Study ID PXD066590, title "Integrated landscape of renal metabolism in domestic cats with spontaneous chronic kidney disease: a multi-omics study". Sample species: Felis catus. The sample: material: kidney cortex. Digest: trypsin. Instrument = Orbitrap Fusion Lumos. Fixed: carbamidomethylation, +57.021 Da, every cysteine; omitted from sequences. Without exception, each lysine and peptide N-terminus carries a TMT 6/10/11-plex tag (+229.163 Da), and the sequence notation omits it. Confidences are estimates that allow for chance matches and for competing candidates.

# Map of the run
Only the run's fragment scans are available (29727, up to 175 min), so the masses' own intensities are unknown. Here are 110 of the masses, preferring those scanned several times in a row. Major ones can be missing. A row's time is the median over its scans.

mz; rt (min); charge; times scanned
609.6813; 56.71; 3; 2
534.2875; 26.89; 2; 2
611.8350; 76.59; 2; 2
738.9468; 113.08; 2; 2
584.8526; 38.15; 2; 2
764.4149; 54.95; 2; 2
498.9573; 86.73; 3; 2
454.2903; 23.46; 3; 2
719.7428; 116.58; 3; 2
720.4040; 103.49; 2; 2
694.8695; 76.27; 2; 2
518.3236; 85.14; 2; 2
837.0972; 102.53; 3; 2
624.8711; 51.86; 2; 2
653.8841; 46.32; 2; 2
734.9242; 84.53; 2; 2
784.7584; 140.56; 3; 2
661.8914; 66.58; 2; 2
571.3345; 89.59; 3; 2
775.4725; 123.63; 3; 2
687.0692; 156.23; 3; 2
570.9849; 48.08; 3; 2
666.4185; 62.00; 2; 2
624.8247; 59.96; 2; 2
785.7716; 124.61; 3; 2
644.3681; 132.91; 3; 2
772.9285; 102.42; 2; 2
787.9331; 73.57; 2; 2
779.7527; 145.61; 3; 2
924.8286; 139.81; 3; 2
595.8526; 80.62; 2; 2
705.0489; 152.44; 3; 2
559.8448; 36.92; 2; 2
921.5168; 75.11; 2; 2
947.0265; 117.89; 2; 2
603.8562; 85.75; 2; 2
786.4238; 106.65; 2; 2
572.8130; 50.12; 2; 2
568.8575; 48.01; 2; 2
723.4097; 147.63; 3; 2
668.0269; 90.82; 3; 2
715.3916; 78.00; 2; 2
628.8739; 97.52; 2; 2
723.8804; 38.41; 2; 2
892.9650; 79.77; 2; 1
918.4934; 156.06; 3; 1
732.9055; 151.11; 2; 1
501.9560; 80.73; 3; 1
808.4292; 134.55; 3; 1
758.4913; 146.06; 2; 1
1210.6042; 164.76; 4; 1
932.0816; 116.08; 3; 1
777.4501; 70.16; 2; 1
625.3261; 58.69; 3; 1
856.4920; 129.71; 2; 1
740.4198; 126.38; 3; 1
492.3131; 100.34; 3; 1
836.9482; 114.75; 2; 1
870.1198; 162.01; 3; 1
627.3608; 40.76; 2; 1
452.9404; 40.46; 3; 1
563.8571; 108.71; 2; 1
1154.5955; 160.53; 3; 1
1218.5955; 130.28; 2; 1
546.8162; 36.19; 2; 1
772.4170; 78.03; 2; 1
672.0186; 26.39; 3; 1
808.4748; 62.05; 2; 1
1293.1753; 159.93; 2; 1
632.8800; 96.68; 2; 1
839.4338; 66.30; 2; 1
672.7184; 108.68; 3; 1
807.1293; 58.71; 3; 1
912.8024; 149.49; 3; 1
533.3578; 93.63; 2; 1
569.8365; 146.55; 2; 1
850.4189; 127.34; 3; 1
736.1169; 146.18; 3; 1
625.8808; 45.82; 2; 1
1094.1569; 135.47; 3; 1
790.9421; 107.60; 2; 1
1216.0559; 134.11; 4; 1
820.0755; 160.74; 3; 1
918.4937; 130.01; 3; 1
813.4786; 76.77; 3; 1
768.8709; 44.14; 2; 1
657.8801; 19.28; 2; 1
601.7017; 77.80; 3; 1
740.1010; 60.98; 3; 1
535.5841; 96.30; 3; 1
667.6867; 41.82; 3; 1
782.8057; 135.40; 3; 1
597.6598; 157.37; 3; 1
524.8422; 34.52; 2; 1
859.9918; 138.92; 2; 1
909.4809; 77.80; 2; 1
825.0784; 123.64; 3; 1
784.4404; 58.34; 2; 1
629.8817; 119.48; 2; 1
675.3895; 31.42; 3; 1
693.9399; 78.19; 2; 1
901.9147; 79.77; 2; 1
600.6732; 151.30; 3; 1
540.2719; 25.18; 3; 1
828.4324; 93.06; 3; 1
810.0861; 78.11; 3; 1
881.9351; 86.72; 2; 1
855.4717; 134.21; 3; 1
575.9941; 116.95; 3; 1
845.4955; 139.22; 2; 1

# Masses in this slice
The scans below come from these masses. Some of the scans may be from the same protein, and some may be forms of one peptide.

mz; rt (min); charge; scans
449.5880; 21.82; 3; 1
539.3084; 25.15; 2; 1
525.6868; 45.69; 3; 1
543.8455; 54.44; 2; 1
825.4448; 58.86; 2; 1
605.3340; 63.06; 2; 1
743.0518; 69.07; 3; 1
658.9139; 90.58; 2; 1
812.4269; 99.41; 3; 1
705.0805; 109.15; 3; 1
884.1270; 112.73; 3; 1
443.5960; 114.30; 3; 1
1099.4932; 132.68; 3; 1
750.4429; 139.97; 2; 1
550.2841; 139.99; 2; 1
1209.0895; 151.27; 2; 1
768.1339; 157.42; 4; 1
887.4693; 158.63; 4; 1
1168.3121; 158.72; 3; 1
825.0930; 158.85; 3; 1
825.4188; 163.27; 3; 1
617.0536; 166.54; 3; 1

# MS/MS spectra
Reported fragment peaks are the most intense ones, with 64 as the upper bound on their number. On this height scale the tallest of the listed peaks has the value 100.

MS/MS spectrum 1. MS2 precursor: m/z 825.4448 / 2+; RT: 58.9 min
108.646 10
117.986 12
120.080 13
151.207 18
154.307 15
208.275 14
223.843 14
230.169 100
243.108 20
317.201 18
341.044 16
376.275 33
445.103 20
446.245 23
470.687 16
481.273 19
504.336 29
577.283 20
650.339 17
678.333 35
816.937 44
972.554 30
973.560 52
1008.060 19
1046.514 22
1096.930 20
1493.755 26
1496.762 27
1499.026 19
Peak assignments: y_1+ +K (376.275) | y_2+ +Q (504.336) | y_6+ (972.554) | b_1+ +S (317.201) | b_2+ +E (446.245) | b_3+ +M (577.283) | b_4+ +T (678.333) | a_4+ (650.339) | precursor-NH3++ (816.937) | intact tag (230.169)
Best match: SEMTPEELQK, probability 99%

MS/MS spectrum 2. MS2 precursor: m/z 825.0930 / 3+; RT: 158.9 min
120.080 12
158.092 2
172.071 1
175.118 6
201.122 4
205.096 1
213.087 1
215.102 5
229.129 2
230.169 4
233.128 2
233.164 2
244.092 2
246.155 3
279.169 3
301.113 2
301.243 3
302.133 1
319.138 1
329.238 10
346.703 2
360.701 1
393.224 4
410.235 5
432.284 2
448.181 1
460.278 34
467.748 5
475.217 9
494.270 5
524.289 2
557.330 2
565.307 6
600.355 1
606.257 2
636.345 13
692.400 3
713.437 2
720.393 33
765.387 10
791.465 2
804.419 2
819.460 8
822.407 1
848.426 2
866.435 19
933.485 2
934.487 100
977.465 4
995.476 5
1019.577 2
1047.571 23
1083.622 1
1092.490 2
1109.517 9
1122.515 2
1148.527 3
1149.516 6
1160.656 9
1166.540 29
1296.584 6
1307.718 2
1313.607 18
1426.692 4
Peak assignments: y_1+ +R (175.118) | y_2+ +A (246.155) | y_3+ +F (393.224) | y_4+ +T (494.270) | y_5+ +A (565.307) | y_6+ +A (636.345) | y_7+ +E (765.387) | y_8+ +T (866.435) | y_9+ +E (995.476) | y_10+ +N (1109.517) | y_11+ +G (1166.540) | y_12+ +F (1313.607) | y_13+ +L (1426.692) | b_1+ +V (329.238) | b_2+ +M (460.278) | b_3+ +P (557.330) | b_4+ +Y (720.393) | b_5+ +V (819.460) | b_6+ +D (934.487) | b_7+ +I (1047.571) | b_8+ +L (1160.656) | b_9+ +F (1307.718) | y_1-NH3+ (158.092) | y_2-NH3+ (229.129) | y_8-H2O+ (848.426) | y_9-H2O+ (977.465) | y_10-NH3+ (1092.490) | y_11-H2O+ (1148.527) | y_11-NH3+ (1149.516) | y_12-NH3+ (1296.584) | a_1+ (301.243) | a_2+ (432.284) | a_4+ (692.400) | a_5+ (791.465) | a_7+ (1019.577) | int. GN (172.071) | int. FG (205.096) | int. VD (215.102) | int. NE (244.092) | int. GNE (301.113) | int. TEA (302.133) | int. FGN (319.138) | int. FGNE (448.181) | int. PYVD (475.217) | imm(F) (120.080) | intact tag (230.169)
Best match: VMPYVDILFGNETEAATFAR, probability 99%

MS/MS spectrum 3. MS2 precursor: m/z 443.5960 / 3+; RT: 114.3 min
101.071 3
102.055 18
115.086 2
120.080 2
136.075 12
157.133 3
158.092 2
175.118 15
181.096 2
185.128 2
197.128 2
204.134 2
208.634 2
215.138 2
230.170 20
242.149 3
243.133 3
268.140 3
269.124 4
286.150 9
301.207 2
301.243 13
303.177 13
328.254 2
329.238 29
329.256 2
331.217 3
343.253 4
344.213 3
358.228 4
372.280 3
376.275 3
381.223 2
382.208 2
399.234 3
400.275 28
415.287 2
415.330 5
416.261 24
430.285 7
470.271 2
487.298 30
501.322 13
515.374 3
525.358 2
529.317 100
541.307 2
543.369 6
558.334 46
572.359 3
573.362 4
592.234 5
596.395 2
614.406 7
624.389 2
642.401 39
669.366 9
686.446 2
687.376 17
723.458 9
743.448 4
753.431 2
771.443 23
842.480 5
Peak assignments: y_1+ +R (175.118) | y_2+ +Q (303.177) | y_3+ +L (416.261) | y_3++ (208.634) | y_4+ +A (487.298) | y_5+ +A (558.334) | y_6+ +E (687.376) | b_1+ +V (329.238) | b_2+ +A (400.275) | b_3+ +E (529.317) | b_4+ +L (642.401) | b_5+ +E (771.443) | b_6+ +A (842.480) | y_1-NH3+ (158.092) | y_2-NH3+ (286.150) | y_3-NH3+ (399.234) | y_4-NH3+ (470.271) | y_5-NH3+ (541.307) | y_6-H2O+ (669.366) | b_4-H2O+ (624.389) | b_5-H2O+ (753.431) | a_1+ (301.243) | a_2+ (372.280) | a_3+ (501.322) | a_4+ (614.406) | a_5+ (743.448) | int. AL-CO (157.133) | int. AL (185.128) | int. EL-CO (215.138) | int. LQ (242.149) | int. EL (243.133) | imm(Q) (101.071) | imm(E) (102.055) | intact tag (230.170)
Best match: VAELEAALQR, probability 99%

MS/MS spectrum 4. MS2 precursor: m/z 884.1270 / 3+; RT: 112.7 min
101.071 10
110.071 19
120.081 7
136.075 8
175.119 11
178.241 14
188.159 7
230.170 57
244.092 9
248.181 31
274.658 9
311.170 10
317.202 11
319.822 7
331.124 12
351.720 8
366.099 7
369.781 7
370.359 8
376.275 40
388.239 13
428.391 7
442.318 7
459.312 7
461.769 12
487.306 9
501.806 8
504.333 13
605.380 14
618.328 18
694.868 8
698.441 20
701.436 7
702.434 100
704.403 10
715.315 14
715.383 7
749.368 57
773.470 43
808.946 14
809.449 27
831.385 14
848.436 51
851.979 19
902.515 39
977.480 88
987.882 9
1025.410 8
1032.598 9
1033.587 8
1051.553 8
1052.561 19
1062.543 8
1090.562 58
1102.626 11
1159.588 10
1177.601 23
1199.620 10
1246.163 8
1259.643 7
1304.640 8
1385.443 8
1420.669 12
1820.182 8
Peak assignments: y_1+ +K (376.275) | y_2+ +Q (504.333) | y_3+ +T (605.380) | y_4+ +P (702.434) | y_4++ (351.720) | y_5+ +A (773.470) | y_6+ +E (902.515) | y_8+ +SL (1102.626) | b_1+ +S (317.202) | b_4+ +ETA (618.328) | b_5+ +M (749.368) | b_6+ +V (848.436) | b_7+ +E (977.480) | b_8+ +L (1090.562) | b_9+ +S (1177.601) | b_11+ +QD (1420.669) | y_2-NH3+ (487.306) | b_9-H2O+ (1159.588) | int. QD (244.092) | int. SQD (331.124) | imm(Q) (101.071) | intact tag (230.170)
Best match: SETAMVELSQDQSLEAPTQK, probability 99%

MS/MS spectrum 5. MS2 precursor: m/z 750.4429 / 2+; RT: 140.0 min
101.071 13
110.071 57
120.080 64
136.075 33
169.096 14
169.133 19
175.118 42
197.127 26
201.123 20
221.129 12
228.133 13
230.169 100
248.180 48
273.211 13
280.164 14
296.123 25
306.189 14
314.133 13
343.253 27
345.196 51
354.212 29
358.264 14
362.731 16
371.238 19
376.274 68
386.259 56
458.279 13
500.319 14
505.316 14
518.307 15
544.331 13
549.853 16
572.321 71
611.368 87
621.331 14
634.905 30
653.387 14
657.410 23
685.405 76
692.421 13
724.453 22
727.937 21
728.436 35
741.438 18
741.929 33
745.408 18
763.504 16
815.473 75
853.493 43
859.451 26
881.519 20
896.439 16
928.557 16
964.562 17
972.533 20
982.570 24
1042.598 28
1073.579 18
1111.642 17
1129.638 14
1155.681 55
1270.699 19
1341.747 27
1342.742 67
Peak assignments: y_1+ +R (175.118) | y_3+ +PV (371.238) | y_4+ +F (518.307) | y_7+ +PVT (815.473) | y_8+ +L (928.557) | y_9+ +N (1042.598) | y_10+ +L (1155.681) | b_1+ +D (345.196) | b_2+ +L (458.279) | b_3+ +N (572.321) | b_4+ +L (685.405) | b_6+ +PV (881.519) | b_7+ +T (982.570) | b_8+ +F (1129.638) | y_3-NH3+ (354.212) | b_7-H2O+ (964.562) | a_3+ (544.331) | a_4+ (657.410) | precursor-H2O++ (741.438) | precursor-NH3++ (741.929) | imm(F) (120.080) | intact tag (230.169)
Best match: DLNLPVTFPVR, probability 99%

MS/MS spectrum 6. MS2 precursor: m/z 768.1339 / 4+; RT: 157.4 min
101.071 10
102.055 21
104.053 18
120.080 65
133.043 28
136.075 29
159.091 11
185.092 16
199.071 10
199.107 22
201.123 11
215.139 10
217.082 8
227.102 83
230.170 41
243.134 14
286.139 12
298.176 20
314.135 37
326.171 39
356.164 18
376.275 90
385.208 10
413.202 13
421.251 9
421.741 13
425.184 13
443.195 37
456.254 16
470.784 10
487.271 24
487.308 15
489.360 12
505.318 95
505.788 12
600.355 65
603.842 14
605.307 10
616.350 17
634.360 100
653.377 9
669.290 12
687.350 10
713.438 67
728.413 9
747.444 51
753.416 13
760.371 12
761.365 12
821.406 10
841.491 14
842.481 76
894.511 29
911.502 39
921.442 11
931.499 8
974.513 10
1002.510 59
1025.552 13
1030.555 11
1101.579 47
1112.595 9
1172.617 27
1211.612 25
Peak assignments: y_1+ +K (376.275) | y_2+ +E (505.318) | y_3+ +E (634.360) | y_4+ +L (747.444) | y_5+ +F (894.511) | y_6+ +M (1025.552) | y_8+ +GE (1211.612) | b_2+ +QE (487.271) | b_3+ +L (600.355) | b_4+ +I (713.438) | b_5+ +E (842.481) | b_6+ +C (1002.510) | b_7+ +V (1101.579) | b_8+ +A (1172.617) | y_2-H2O+ (487.308) | y_3-H2O+ (616.350) | a_6+ (974.513) | int. EL-CO (215.139) | int. EL (243.134) | imm(Q) (101.071) | imm(E) (102.055) | imm(M) (104.053) | imm(F) (120.080) | imm(C(cam)) (133.043) | intact tag (230.170)
Best match: QELIECVANSDEQLGEMFLEEK, probability 99%

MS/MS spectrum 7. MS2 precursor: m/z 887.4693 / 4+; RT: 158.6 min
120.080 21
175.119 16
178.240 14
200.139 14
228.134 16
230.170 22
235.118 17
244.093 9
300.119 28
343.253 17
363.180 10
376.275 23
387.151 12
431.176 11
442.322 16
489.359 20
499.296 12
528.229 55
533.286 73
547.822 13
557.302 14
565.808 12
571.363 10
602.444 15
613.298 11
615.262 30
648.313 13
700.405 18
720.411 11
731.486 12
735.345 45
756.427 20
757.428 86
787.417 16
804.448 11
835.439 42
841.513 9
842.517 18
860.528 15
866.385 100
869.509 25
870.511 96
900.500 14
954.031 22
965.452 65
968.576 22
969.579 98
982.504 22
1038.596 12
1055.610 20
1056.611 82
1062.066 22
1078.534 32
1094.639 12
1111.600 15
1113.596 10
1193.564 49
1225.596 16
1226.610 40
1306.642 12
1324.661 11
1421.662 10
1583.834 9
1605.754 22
Peak assignments: y_1+ +K (376.275) | y_2+ +L (489.359) | y_3+ +I (602.444) | y_4+ +E (731.486) | y_5+ +E (860.528) | y_6++ +H (499.296) | y_7+ +P (1094.639) | y_7++ (547.822) | y_11++ (804.448) | y_13++ +WI (954.031) | y_15++ +TD (1062.066) | y_16++ +V (1111.600) | b_1+ +I (343.253) | b_4+ +TFE (720.411) | b_5+ +D (835.439) | b_6+ +F (982.504) | b_8+ +NE (1225.596) | b_9+ +V (1324.661) | b_18++ (1226.610) | y_5-H2O+ (842.517) | b_7-H2O+ (1078.534) | b_9-H2O+ (1306.642) | imm(F) (120.080) | intact tag (230.170)
Best match: ITFEDFNEVVTDWILERDPHEEILK as its M+1 isotope, probability 99%

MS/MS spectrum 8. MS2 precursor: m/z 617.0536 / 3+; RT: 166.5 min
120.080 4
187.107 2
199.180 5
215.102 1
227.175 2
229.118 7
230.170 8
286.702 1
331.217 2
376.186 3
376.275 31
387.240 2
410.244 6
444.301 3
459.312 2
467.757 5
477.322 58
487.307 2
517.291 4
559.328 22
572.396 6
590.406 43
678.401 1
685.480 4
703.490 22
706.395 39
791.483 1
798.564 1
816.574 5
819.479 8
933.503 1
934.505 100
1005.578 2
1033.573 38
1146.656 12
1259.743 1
Peak assignments: y_1+ +K (376.275) | y_2+ +T (477.322) | y_3+ +L (590.406) | y_4+ +L (703.490) | y_5+ +L (816.574) | b_1+ +T (331.217) | b_2+ +L (444.301) | b_3+ +D (559.328) | b_4+ +F (706.395) | b_5+ +I (819.479) | b_6+ +D (934.505) | b_7+ +V (1033.573) | b_8+ +L (1146.656) | b_9+ +L (1259.743) | y_2-H2O+ (459.312) | y_3-H2O+ (572.396) | y_3-H2O++ (286.702) | y_4-H2O+ (685.480) | y_5-H2O+ (798.564) | a_4+ (678.401) | a_5+ (791.483) | a_7+ (1005.578) | int. DV-CO (187.107) | int. LL-CO (199.180) | int. DV (215.102) | int. LL (227.175) | int. LD (229.118) | int. LDF (376.186) | imm(F) (120.080) | intact tag (230.170)
Best match: TLDFIDVLLLTK, probability 99%

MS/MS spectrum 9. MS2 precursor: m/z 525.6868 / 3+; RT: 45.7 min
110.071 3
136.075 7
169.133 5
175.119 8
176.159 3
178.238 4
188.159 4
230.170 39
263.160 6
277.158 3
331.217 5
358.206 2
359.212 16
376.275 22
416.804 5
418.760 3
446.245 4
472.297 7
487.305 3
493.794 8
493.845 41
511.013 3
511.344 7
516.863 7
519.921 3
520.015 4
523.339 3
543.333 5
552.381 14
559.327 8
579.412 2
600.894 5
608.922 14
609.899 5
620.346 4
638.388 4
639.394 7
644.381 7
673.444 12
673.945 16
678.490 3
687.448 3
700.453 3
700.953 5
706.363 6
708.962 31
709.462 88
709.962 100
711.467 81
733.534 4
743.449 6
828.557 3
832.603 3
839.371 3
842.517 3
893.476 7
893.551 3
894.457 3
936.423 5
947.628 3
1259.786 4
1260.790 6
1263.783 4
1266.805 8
Peak assignments: y_1+ +K (376.275) | y_2+ +K (733.534) | y_3+ +V (832.603) | y_3++ (416.804) | y_5++ +TV (516.863) | y_6++ +A (552.381) | y_7++ +I (608.922) | b_1+ +E (359.212) | b_2+ +I (472.297) | b_3+ +A (543.333) | b_4+ +T (644.381) | b_5+ +V (743.449) | b_6+ +V (842.517) | a_1+ (331.217) | precursor-NH3+++ (520.015) | intact tag (230.170)
Best match: EIATVVKK, probability 95%

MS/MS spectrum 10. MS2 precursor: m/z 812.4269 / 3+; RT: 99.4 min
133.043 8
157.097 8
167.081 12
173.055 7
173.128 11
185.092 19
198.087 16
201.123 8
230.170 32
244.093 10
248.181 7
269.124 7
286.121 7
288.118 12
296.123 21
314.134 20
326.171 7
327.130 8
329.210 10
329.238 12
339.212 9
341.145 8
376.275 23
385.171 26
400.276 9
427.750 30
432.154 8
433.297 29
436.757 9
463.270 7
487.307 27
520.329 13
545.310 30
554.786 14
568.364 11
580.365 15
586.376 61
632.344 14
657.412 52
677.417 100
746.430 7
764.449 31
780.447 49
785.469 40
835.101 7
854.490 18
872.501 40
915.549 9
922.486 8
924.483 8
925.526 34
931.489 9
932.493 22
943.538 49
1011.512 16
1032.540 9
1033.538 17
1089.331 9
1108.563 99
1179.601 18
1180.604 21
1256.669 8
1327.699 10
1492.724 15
Peak assignments: y_1+ +K (376.275) | y_2+ +G (433.297) | y_3+ +F (580.365) | y_4+ +P (677.417) | y_4++ (339.212) | y_5+ +S (764.449) | y_6+ +C (924.483) | y_7+ +S (1011.512) | y_8+ +P (1108.563) | y_8++ (554.786) | y_9+ +A (1179.601) | y_12+ +PSE (1492.724) | b_1+ +V (329.238) | b_2+ +A (400.276) | b_3+ +S (487.307) | b_4+ +V (586.376) | b_5+ +A (657.412) | b_6+ +Q (785.469) | b_7+ +S (872.501) | b_8+ +A (943.538) | b_11+ +PSE (1256.669) | b_12+ +A (1327.699) | b_4-H2O+ (568.364) | b_7-H2O+ (854.490) | b_8-H2O+ (925.526) | a_8+ (915.549) | int. PS-CO (157.097) | int. PS-H2O (167.081) | int. PS (185.092) | int. SEA (288.118) | int. PSE-H2O (296.123) | int. PSE (314.134) | int. APSE (385.171) | int. PSCS (432.154) | imm(C(cam)) (133.043) | intact tag (230.170) | y_9+ 13C (1180.604)
Best match: VASVAQSAPSEAPSCSPFGK, probability 99%

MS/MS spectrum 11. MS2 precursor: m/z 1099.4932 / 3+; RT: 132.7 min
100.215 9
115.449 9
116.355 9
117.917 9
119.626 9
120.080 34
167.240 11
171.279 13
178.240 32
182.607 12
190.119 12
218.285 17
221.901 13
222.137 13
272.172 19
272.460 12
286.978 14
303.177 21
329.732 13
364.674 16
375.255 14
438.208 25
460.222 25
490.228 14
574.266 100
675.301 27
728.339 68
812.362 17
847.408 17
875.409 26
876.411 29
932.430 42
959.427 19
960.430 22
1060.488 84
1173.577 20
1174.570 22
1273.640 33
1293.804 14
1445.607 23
Peak assignments: none
Best match: no reliable match
Some peaks fit a peptide that may have been co-isolated: DDNPGFGQLVTPEADAM[+15.9949]CTAFHENEQR (3+, m/z 1098.82): y_2+ (303.177) | b_2+ (460.222) | b_3+ (574.266) | y_5+ (675.301) | b_5+ (728.339) | y_6+ (812.362) | b_6+ (875.409) | b_7+ (932.430) | y_7+ (959.427) | b_8+ (1060.488) | b_9+ (1173.577)

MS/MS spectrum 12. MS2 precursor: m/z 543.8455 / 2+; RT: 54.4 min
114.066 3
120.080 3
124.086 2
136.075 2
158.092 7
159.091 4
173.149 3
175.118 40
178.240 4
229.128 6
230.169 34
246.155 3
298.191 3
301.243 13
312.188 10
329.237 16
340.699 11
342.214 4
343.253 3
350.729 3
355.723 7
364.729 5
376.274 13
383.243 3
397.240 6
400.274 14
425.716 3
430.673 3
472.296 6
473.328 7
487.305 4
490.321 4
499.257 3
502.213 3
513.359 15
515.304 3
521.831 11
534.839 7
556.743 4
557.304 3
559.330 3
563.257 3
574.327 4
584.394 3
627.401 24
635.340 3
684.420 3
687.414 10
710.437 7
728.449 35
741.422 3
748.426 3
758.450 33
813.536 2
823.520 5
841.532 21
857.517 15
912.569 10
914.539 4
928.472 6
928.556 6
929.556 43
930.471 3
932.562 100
Peak assignments: y_1+ +R (175.118) | y_2+ +A (246.155) | y_5+ +NTL (574.327) | y_6+ +L (687.414) | y_7+ +A (758.450) | b_1+ +V (329.237) | b_2+ +A (400.274) | b_3+ +L (513.359) | b_4+ +N (627.401) | b_5+ +T (728.449) | b_6+ +L (841.532) | b_7+ +A (912.569) | y_1-NH3+ (158.092) | y_2-NH3+ (229.128) | y_3-NH3+ (342.214) | y_5-NH3+ (557.304) | y_7-NH3+ (741.422) | b_5-H2O+ (710.437) | b_6-H2O+ (823.520) | a_1+ (301.243) | a_6+ (813.536) | precursor-H2O++ (534.839) | intact tag (230.169)
Best match: VALNTLAR, probability 99%

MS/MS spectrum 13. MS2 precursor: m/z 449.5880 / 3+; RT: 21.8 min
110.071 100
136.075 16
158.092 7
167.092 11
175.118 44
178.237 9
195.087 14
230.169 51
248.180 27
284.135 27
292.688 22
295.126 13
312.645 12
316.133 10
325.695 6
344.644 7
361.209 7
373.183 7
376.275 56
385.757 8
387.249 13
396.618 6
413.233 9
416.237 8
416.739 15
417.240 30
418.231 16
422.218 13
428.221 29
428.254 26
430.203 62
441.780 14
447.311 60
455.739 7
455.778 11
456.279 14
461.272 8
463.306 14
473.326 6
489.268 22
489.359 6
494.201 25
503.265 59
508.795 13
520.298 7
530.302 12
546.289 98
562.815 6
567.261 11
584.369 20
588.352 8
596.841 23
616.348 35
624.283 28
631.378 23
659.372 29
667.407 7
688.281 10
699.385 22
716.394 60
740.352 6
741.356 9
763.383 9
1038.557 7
Peak assignments: y_1+ +K (376.275) | y_2+ +A (447.311) | y_3+ +H (584.369) | y_3++ (292.688) | b_3+ +SAD (503.265) | b_4+ +I (616.348) | b_5+ +M[+15.9949] (763.383) | y_4-CH4SO+ (667.407) | b_5-CH4SO+ (699.385) | a_4+ (588.352) | precursor-CH4SO+++ (428.254) | imm(H) (110.071) | intact tag (230.169)
Best match: SADIM[+15.9949]HAK, probability 99%

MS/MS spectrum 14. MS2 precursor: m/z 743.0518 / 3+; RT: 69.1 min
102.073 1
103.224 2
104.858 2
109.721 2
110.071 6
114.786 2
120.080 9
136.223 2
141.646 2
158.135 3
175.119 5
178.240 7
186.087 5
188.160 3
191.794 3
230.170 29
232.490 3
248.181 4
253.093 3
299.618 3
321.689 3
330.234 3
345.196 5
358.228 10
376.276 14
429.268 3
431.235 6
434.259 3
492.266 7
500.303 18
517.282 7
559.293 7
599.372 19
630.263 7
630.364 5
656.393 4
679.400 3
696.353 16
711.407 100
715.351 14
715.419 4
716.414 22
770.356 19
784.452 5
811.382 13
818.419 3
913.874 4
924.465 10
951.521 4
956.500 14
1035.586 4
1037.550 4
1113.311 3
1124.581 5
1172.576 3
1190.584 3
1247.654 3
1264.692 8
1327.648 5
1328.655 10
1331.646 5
Peak assignments: y_1+ +R (175.119) | y_4+ +GQA (431.235) | y_5+ +Q (559.293) | y_6+ +H (696.353) | y_7+ +D (811.382) | y_8+ +L (924.465) | y_9+ +L (1037.550) | y_10+ +S (1124.581) | b_1+ +Q (358.228) | b_2+ +A (429.268) | b_3+ +A (500.303) | b_4+ +V (599.372) | b_5+ +G (656.393) | b_6+ +Q (784.452) | b_8+ +GD (956.500) | a_1+ (330.234) | imm(H) (110.071) | imm(F) (120.080) | intact tag (230.170)
Best match: QAAVGQGDFSLLDHQGQAR, probability 99%

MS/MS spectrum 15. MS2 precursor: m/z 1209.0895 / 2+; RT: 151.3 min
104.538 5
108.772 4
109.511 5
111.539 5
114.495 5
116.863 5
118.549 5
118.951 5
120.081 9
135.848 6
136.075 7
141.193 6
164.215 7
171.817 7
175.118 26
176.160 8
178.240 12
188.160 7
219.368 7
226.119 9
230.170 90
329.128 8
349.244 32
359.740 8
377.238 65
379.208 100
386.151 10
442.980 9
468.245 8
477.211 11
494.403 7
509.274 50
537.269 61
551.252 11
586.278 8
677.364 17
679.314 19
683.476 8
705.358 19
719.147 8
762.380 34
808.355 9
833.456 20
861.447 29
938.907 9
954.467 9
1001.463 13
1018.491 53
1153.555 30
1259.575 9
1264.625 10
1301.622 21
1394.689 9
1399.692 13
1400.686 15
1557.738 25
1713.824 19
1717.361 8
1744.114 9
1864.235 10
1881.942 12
Peak assignments: y_1+ +R (175.118) | y_3+ +GF (379.208) | y_5+ +GD (551.252) | y_6+ +Q (679.314) | y_7+ +E (808.355) | y_9+ +PL (1018.491) | y_11+ +FV (1264.625) | b_1+ +F (377.238) | b_2+ +C (537.269) | b_4+ +PA (705.358) | b_5+ +G (762.380) | b_6+ +V (861.447) | b_8+ +YE (1153.555) | b_10+ +FV (1399.692) | y_4-NH3+ (477.211) | y_9-NH3+ (1001.463) | a_1+ (349.244) | a_2+ (509.274) | a_4+ (677.364) | a_6+ (833.456) | int. PAG (226.119) | int. CPA (329.128) | int. CPAG (386.151) | int. PLEQ (468.245) | imm(F) (120.081) | imm(Y) (136.075) | intact tag (230.170) | b_10+ 13C (1400.686)
Best match: FCPAGVYEFVPLEQGDGFR, probability 99%

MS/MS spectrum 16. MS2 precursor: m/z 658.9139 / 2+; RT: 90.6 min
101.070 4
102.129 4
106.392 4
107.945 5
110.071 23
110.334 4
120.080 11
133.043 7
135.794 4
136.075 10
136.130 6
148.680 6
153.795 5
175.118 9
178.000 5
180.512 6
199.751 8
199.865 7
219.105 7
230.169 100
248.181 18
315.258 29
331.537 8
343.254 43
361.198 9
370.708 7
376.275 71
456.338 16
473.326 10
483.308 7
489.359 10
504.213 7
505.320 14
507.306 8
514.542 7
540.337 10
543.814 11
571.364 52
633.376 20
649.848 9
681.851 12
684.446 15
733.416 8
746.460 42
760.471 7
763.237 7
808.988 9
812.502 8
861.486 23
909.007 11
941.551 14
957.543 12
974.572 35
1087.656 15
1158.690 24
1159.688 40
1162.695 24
Peak assignments: none
Best match: unknown

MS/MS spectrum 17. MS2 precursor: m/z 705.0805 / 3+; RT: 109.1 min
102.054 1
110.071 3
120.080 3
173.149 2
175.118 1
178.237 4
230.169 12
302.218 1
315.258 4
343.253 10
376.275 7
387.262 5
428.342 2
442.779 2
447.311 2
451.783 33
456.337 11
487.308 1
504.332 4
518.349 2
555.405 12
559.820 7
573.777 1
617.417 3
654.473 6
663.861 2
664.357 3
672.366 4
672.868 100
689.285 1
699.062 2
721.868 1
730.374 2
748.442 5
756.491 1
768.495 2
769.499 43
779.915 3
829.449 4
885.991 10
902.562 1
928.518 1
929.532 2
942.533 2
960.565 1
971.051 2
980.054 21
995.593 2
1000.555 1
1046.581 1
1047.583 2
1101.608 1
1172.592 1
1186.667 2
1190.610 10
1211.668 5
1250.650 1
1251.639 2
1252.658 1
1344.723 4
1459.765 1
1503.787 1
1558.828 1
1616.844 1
Peak assignments: y_1+ +K (376.275) | y_2+ +Q (504.332) | y_3+ +L (617.417) | y_4++ +R (387.262) | y_5+ +E (902.562) | y_5++ (451.783) | y_7++ +TD (559.820) | y_9+ +PE (1344.723) | y_9++ (672.868) | y_10+ +D (1459.765) | y_10++ (730.374) | y_11+ +V (1558.828) | y_11++ (779.915) | y_12++ +V (829.449) | y_13++ +L (885.991) | b_1+ +L (343.253) | b_2+ +L (456.337) | b_3+ +V (555.405) | b_4+ +V (654.473) | b_5+ +D (769.499) | b_7+ +PE (995.593) | b_9+ +TD (1211.668) | y_2-NH3+ (487.308) | y_4-NH3+ (756.491) | y_5-H2O++ (442.779) | y_6-NH3+ (1000.555) | y_7-NH3+ (1101.608) | y_9-H2O++ (663.861) | y_9-NH3++ (664.357) | y_10-NH3++ (721.868) | a_1+ (315.258) | a_2+ (428.342) | imm(E) (102.054) | intact tag (230.169)
Best match: LLVVDPETDERLQK, probability 99%

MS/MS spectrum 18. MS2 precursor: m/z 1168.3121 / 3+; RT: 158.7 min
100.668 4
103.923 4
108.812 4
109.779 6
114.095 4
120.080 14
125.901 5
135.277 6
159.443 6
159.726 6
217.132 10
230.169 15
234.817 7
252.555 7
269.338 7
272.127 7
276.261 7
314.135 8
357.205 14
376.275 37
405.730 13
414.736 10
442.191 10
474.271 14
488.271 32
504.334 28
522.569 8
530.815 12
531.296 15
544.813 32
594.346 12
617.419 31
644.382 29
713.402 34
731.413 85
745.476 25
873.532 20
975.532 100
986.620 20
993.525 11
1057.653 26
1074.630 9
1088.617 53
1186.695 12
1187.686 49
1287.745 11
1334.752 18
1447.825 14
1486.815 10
Peak assignments: y_1+ +K (376.275) | y_2+ +Q (504.334) | y_3+ +L (617.419) | y_4+ +Q (745.476) | y_5+ +Q (873.532) | y_6+ +L (986.620) | y_7+ +A (1057.653) | y_8+ +E (1186.695) | y_9+ +T (1287.745) | b_3+ +TAE (531.296) | b_4+ +L (644.382) | b_5+ +S (731.413) | b_7+ +PF (975.532) | b_8+ +I (1088.617) | b_9+ +V (1187.686) | b_10+ +F (1334.752) | b_11+ +I (1447.825) | b_5-H2O+ (713.402) | int. PTD (314.135) | int. PTDQ (442.191) | imm(F) (120.080) | intact tag (230.169)
Best match: TAELSPFIVFIAPTDQGAQTEALQQLQK, probability 99%

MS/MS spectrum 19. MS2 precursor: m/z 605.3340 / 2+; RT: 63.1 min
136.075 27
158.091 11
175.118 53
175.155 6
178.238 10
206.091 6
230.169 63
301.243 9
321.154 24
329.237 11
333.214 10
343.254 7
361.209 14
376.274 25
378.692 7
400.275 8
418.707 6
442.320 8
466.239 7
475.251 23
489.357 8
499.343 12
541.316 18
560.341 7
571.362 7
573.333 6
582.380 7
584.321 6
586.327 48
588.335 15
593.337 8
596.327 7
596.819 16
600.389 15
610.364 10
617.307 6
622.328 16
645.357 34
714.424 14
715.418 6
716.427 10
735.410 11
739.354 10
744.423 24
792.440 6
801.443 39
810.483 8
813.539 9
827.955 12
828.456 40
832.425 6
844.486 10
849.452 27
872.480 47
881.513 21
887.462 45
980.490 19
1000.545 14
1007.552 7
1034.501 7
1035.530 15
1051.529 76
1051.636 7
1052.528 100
Peak assignments: y_1+ +R (175.118) | y_4+ +GAY (466.239) | y_6+ +GV (622.328) | y_7+ +L (735.410) | y_8+ +N (849.452) | b_1+ +M (361.209) | b_2+ +N (475.251) | b_3+ +L (588.335) | b_4+ +G (645.357) | b_5+ +V (744.423) | b_6+ +G (801.443) | b_7+ +A (872.480) | y_1-NH3+ (158.091) | y_2-NH3+ (321.154) | y_8-NH3+ (832.425) | a_1+ (333.214) | a_3+ (560.341) | a_5+ (716.427) | a_7+ (844.486) | precursor-H2O++ (596.327) | precursor-NH3++ (596.819) | imm(Y) (136.075) | intact tag (230.169)
Best match: MNLGVGAYR, probability 99%

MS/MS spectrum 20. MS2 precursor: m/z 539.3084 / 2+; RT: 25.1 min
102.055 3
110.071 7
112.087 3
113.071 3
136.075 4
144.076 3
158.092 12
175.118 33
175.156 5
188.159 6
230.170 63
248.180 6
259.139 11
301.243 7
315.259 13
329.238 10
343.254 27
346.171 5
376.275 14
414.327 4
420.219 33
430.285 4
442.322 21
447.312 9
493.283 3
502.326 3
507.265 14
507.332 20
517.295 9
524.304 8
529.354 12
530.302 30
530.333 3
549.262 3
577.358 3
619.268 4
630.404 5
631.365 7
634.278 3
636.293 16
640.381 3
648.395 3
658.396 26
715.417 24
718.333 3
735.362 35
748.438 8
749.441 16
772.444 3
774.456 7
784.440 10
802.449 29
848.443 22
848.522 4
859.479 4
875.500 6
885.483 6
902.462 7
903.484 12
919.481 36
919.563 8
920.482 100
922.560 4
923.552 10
Peak assignments: y_1+ +R (175.118) | y_4+ +GST (420.219) | y_5+ +E (549.262) | y_6+ +S (636.293) | y_7+ +V (735.362) | b_1+ +L (343.254) | b_2+ +V (442.322) | b_3+ +S (529.354) | b_4+ +E (658.396) | b_5+ +G (715.417) | b_6+ +S (802.449) | y_1-NH3+ (158.092) | y_2-NH3+ (259.139) | y_3-NH3+ (346.171) | y_6-NH3+ (619.268) | y_7-NH3+ (718.333) | b_4-H2O+ (640.381) | b_6-H2O+ (784.440) | b_7-H2O+ (885.483) | a_1+ (315.259) | a_2+ (414.327) | a_4+ (630.404) | a_6+ (774.456) | precursor-H2O++ (530.302) | imm(E) (102.055) | imm(R-NH3) (112.087) | intact tag (230.170)
Best match: LVSEGSTR, probability 99%

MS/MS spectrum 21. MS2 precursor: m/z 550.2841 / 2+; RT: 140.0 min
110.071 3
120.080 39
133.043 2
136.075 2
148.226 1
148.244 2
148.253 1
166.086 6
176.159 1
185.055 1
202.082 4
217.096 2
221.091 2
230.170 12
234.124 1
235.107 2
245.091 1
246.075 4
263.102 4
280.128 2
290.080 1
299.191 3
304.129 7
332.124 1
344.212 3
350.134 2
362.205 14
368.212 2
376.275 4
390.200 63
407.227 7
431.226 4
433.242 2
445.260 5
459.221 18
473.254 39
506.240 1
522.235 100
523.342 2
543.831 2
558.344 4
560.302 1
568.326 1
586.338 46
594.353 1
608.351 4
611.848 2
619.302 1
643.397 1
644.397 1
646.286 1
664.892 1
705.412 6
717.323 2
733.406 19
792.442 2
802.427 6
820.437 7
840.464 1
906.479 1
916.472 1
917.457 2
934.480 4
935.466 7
Peak assignments: y_1+ +F (166.086) | y_2+ +N (280.128) | b_1+ +N (344.212) | b_2+ +E (473.254) | b_3+ +L (586.338) | b_4+ +F (733.406) | b_5+ +S (820.437) | b_6+ +N (934.480) | y_2-NH3+ (263.102) | y_3-NH3+ (350.134) | b_3-H2O+ (568.326) | b_5-H2O+ (802.427) | b_6-H2O+ (916.472) | b_6-NH3+ (917.457) | a_2+ (445.260) | a_3+ (558.344) | a_4+ (705.412) | a_5+ (792.442) | a_6+ (906.479) | int. ELF (390.200) | imm(F) (120.080) | intact tag (230.170)
Best match: NELFSNF, probability 99%

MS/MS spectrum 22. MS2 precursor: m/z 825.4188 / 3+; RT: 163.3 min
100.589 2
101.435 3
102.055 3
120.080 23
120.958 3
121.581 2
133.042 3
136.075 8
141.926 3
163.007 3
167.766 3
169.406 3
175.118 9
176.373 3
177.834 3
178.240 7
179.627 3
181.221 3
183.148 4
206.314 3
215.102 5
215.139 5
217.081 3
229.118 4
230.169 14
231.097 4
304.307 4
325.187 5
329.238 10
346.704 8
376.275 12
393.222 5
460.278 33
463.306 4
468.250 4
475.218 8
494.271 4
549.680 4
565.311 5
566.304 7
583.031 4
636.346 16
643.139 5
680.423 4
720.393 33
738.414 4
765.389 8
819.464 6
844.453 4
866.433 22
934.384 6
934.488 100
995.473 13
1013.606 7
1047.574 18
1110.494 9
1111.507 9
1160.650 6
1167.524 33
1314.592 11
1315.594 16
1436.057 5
Against scan 2, the neutral mass is about 0.98 Da heavier. Shared peaks include scan 2's y_1+, y_3+, y_4+, y_5+, y_6+, y_7+, y_8+ and y_9+. Shifted by that mass: that scan's y_10+ to 1110.494, y_11+ to 1167.524, y_12+ to 1314.592.
Peak assignments: y_1+ +R (175.118) | y_3+ +FA (393.222) | y_4+ +T (494.271) | y_5+ +A (565.311) | y_6+ +A (636.346) | y_7+ +E (765.389) | y_8+ +T (866.433) | y_9+ +E (995.473) | y_10+ +N[+0.9840] (1110.494) | y_11+ +G (1167.524) | y_12+ +F (1314.592) | b_1+ +V (329.238) | b_2+ +M (460.278) | b_4+ +PY (720.393) | b_5+ +V (819.464) | b_6+ +D (934.488) | b_7+ +I (1047.574) | b_8+ +L (1160.650) | int. VD (215.102) | int. DI (229.118) | int. ET (231.097) | int. PYVD (475.218) | imm(E) (102.055) | imm(F) (120.080) | imm(Y) (136.075) | intact tag (230.169) | y_10+ 13C (1111.507) | y_12+ 13C (1315.594)
Best match: VMPYVDILFGN[+0.9840]ETEAATFAR, probability 99%

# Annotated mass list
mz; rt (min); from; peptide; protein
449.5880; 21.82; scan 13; SADIM[+15.9949]HAK; a variant or close relative of CYP4F3
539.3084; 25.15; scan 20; LVSEGSTR; CYP4F3
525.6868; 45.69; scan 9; EIATVVKK; GOT2
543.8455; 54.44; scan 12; VALNTLAR; QPRT
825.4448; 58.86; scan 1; SEMTPEELQK; SNRPD2
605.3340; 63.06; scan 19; MNLGVGAYR; GOT2
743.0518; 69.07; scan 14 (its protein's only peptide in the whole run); QAAVGQGDFSLLDHQGQAR; SCO2 (rests on one peptide)
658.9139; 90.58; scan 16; no label; -
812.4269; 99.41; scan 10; VASVAQSAPSEAPSCSPFGK; MPP1
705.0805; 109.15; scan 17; LLVVDPETDERLQK; SLC9A3R1
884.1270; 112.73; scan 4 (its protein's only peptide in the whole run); SETAMVELSQDQSLEAPTQK; HDAC6 (rests on one peptide)
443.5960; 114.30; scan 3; VAELEAALQR; KRT8 (or a close relative)
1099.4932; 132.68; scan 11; no label; -
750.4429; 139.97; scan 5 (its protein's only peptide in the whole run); DLNLPVTFPVR; FAM151B (rests on one peptide)
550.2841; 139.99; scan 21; NELFSNF; SLC9A3R1
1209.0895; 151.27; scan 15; FCPAGVYEFVPLEQGDGFR; ETFDH
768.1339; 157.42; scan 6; QELIECVANSDEQLGEMFLEEK; GFM1
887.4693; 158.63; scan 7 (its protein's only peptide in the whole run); ITFEDFNEVVTDWILERDPHEEILK as its M+1 isotope; CETN3 (rests on one peptide)
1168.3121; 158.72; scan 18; TAELSPFIVFIAPTDQGAQTEALQQLQK; MPP1
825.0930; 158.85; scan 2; VMPYVDILFGNETEAATFAR; ADK
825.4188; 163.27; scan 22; VMPYVDILFGN[+0.9840]ETEAATFAR; ADK
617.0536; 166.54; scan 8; TLDFIDVLLLTK; CYP4F3

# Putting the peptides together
- Scans 8, 13 and 20: 3 peptides of Cytochrome P450 family 4 subfamily F member 3 (CYP4F3, A0ABI8AG90) or of its close relatives.
- Scans 9 and 19: 2 peptides of Aspartate aminotransferase (GOT2, A0ABI7W0V2). These scans cover residues 60-68 and 185-192 of its 387 residues.
- Scans 10 and 18: 2 peptides of 55 kDa erythrocyte membrane protein (MPP1, A0ABI7VTB0). These scans cover residues 228-247 and 390-417 of its 466 residues.
- Scans 17 and 21: 2 peptides of Na(+)/H(+) exchange regulatory cofactor NHE-RF (SLC9A3R1, A0ABI8AF27). These scans cover residues 88-101 and 360-366 of its 366 residues.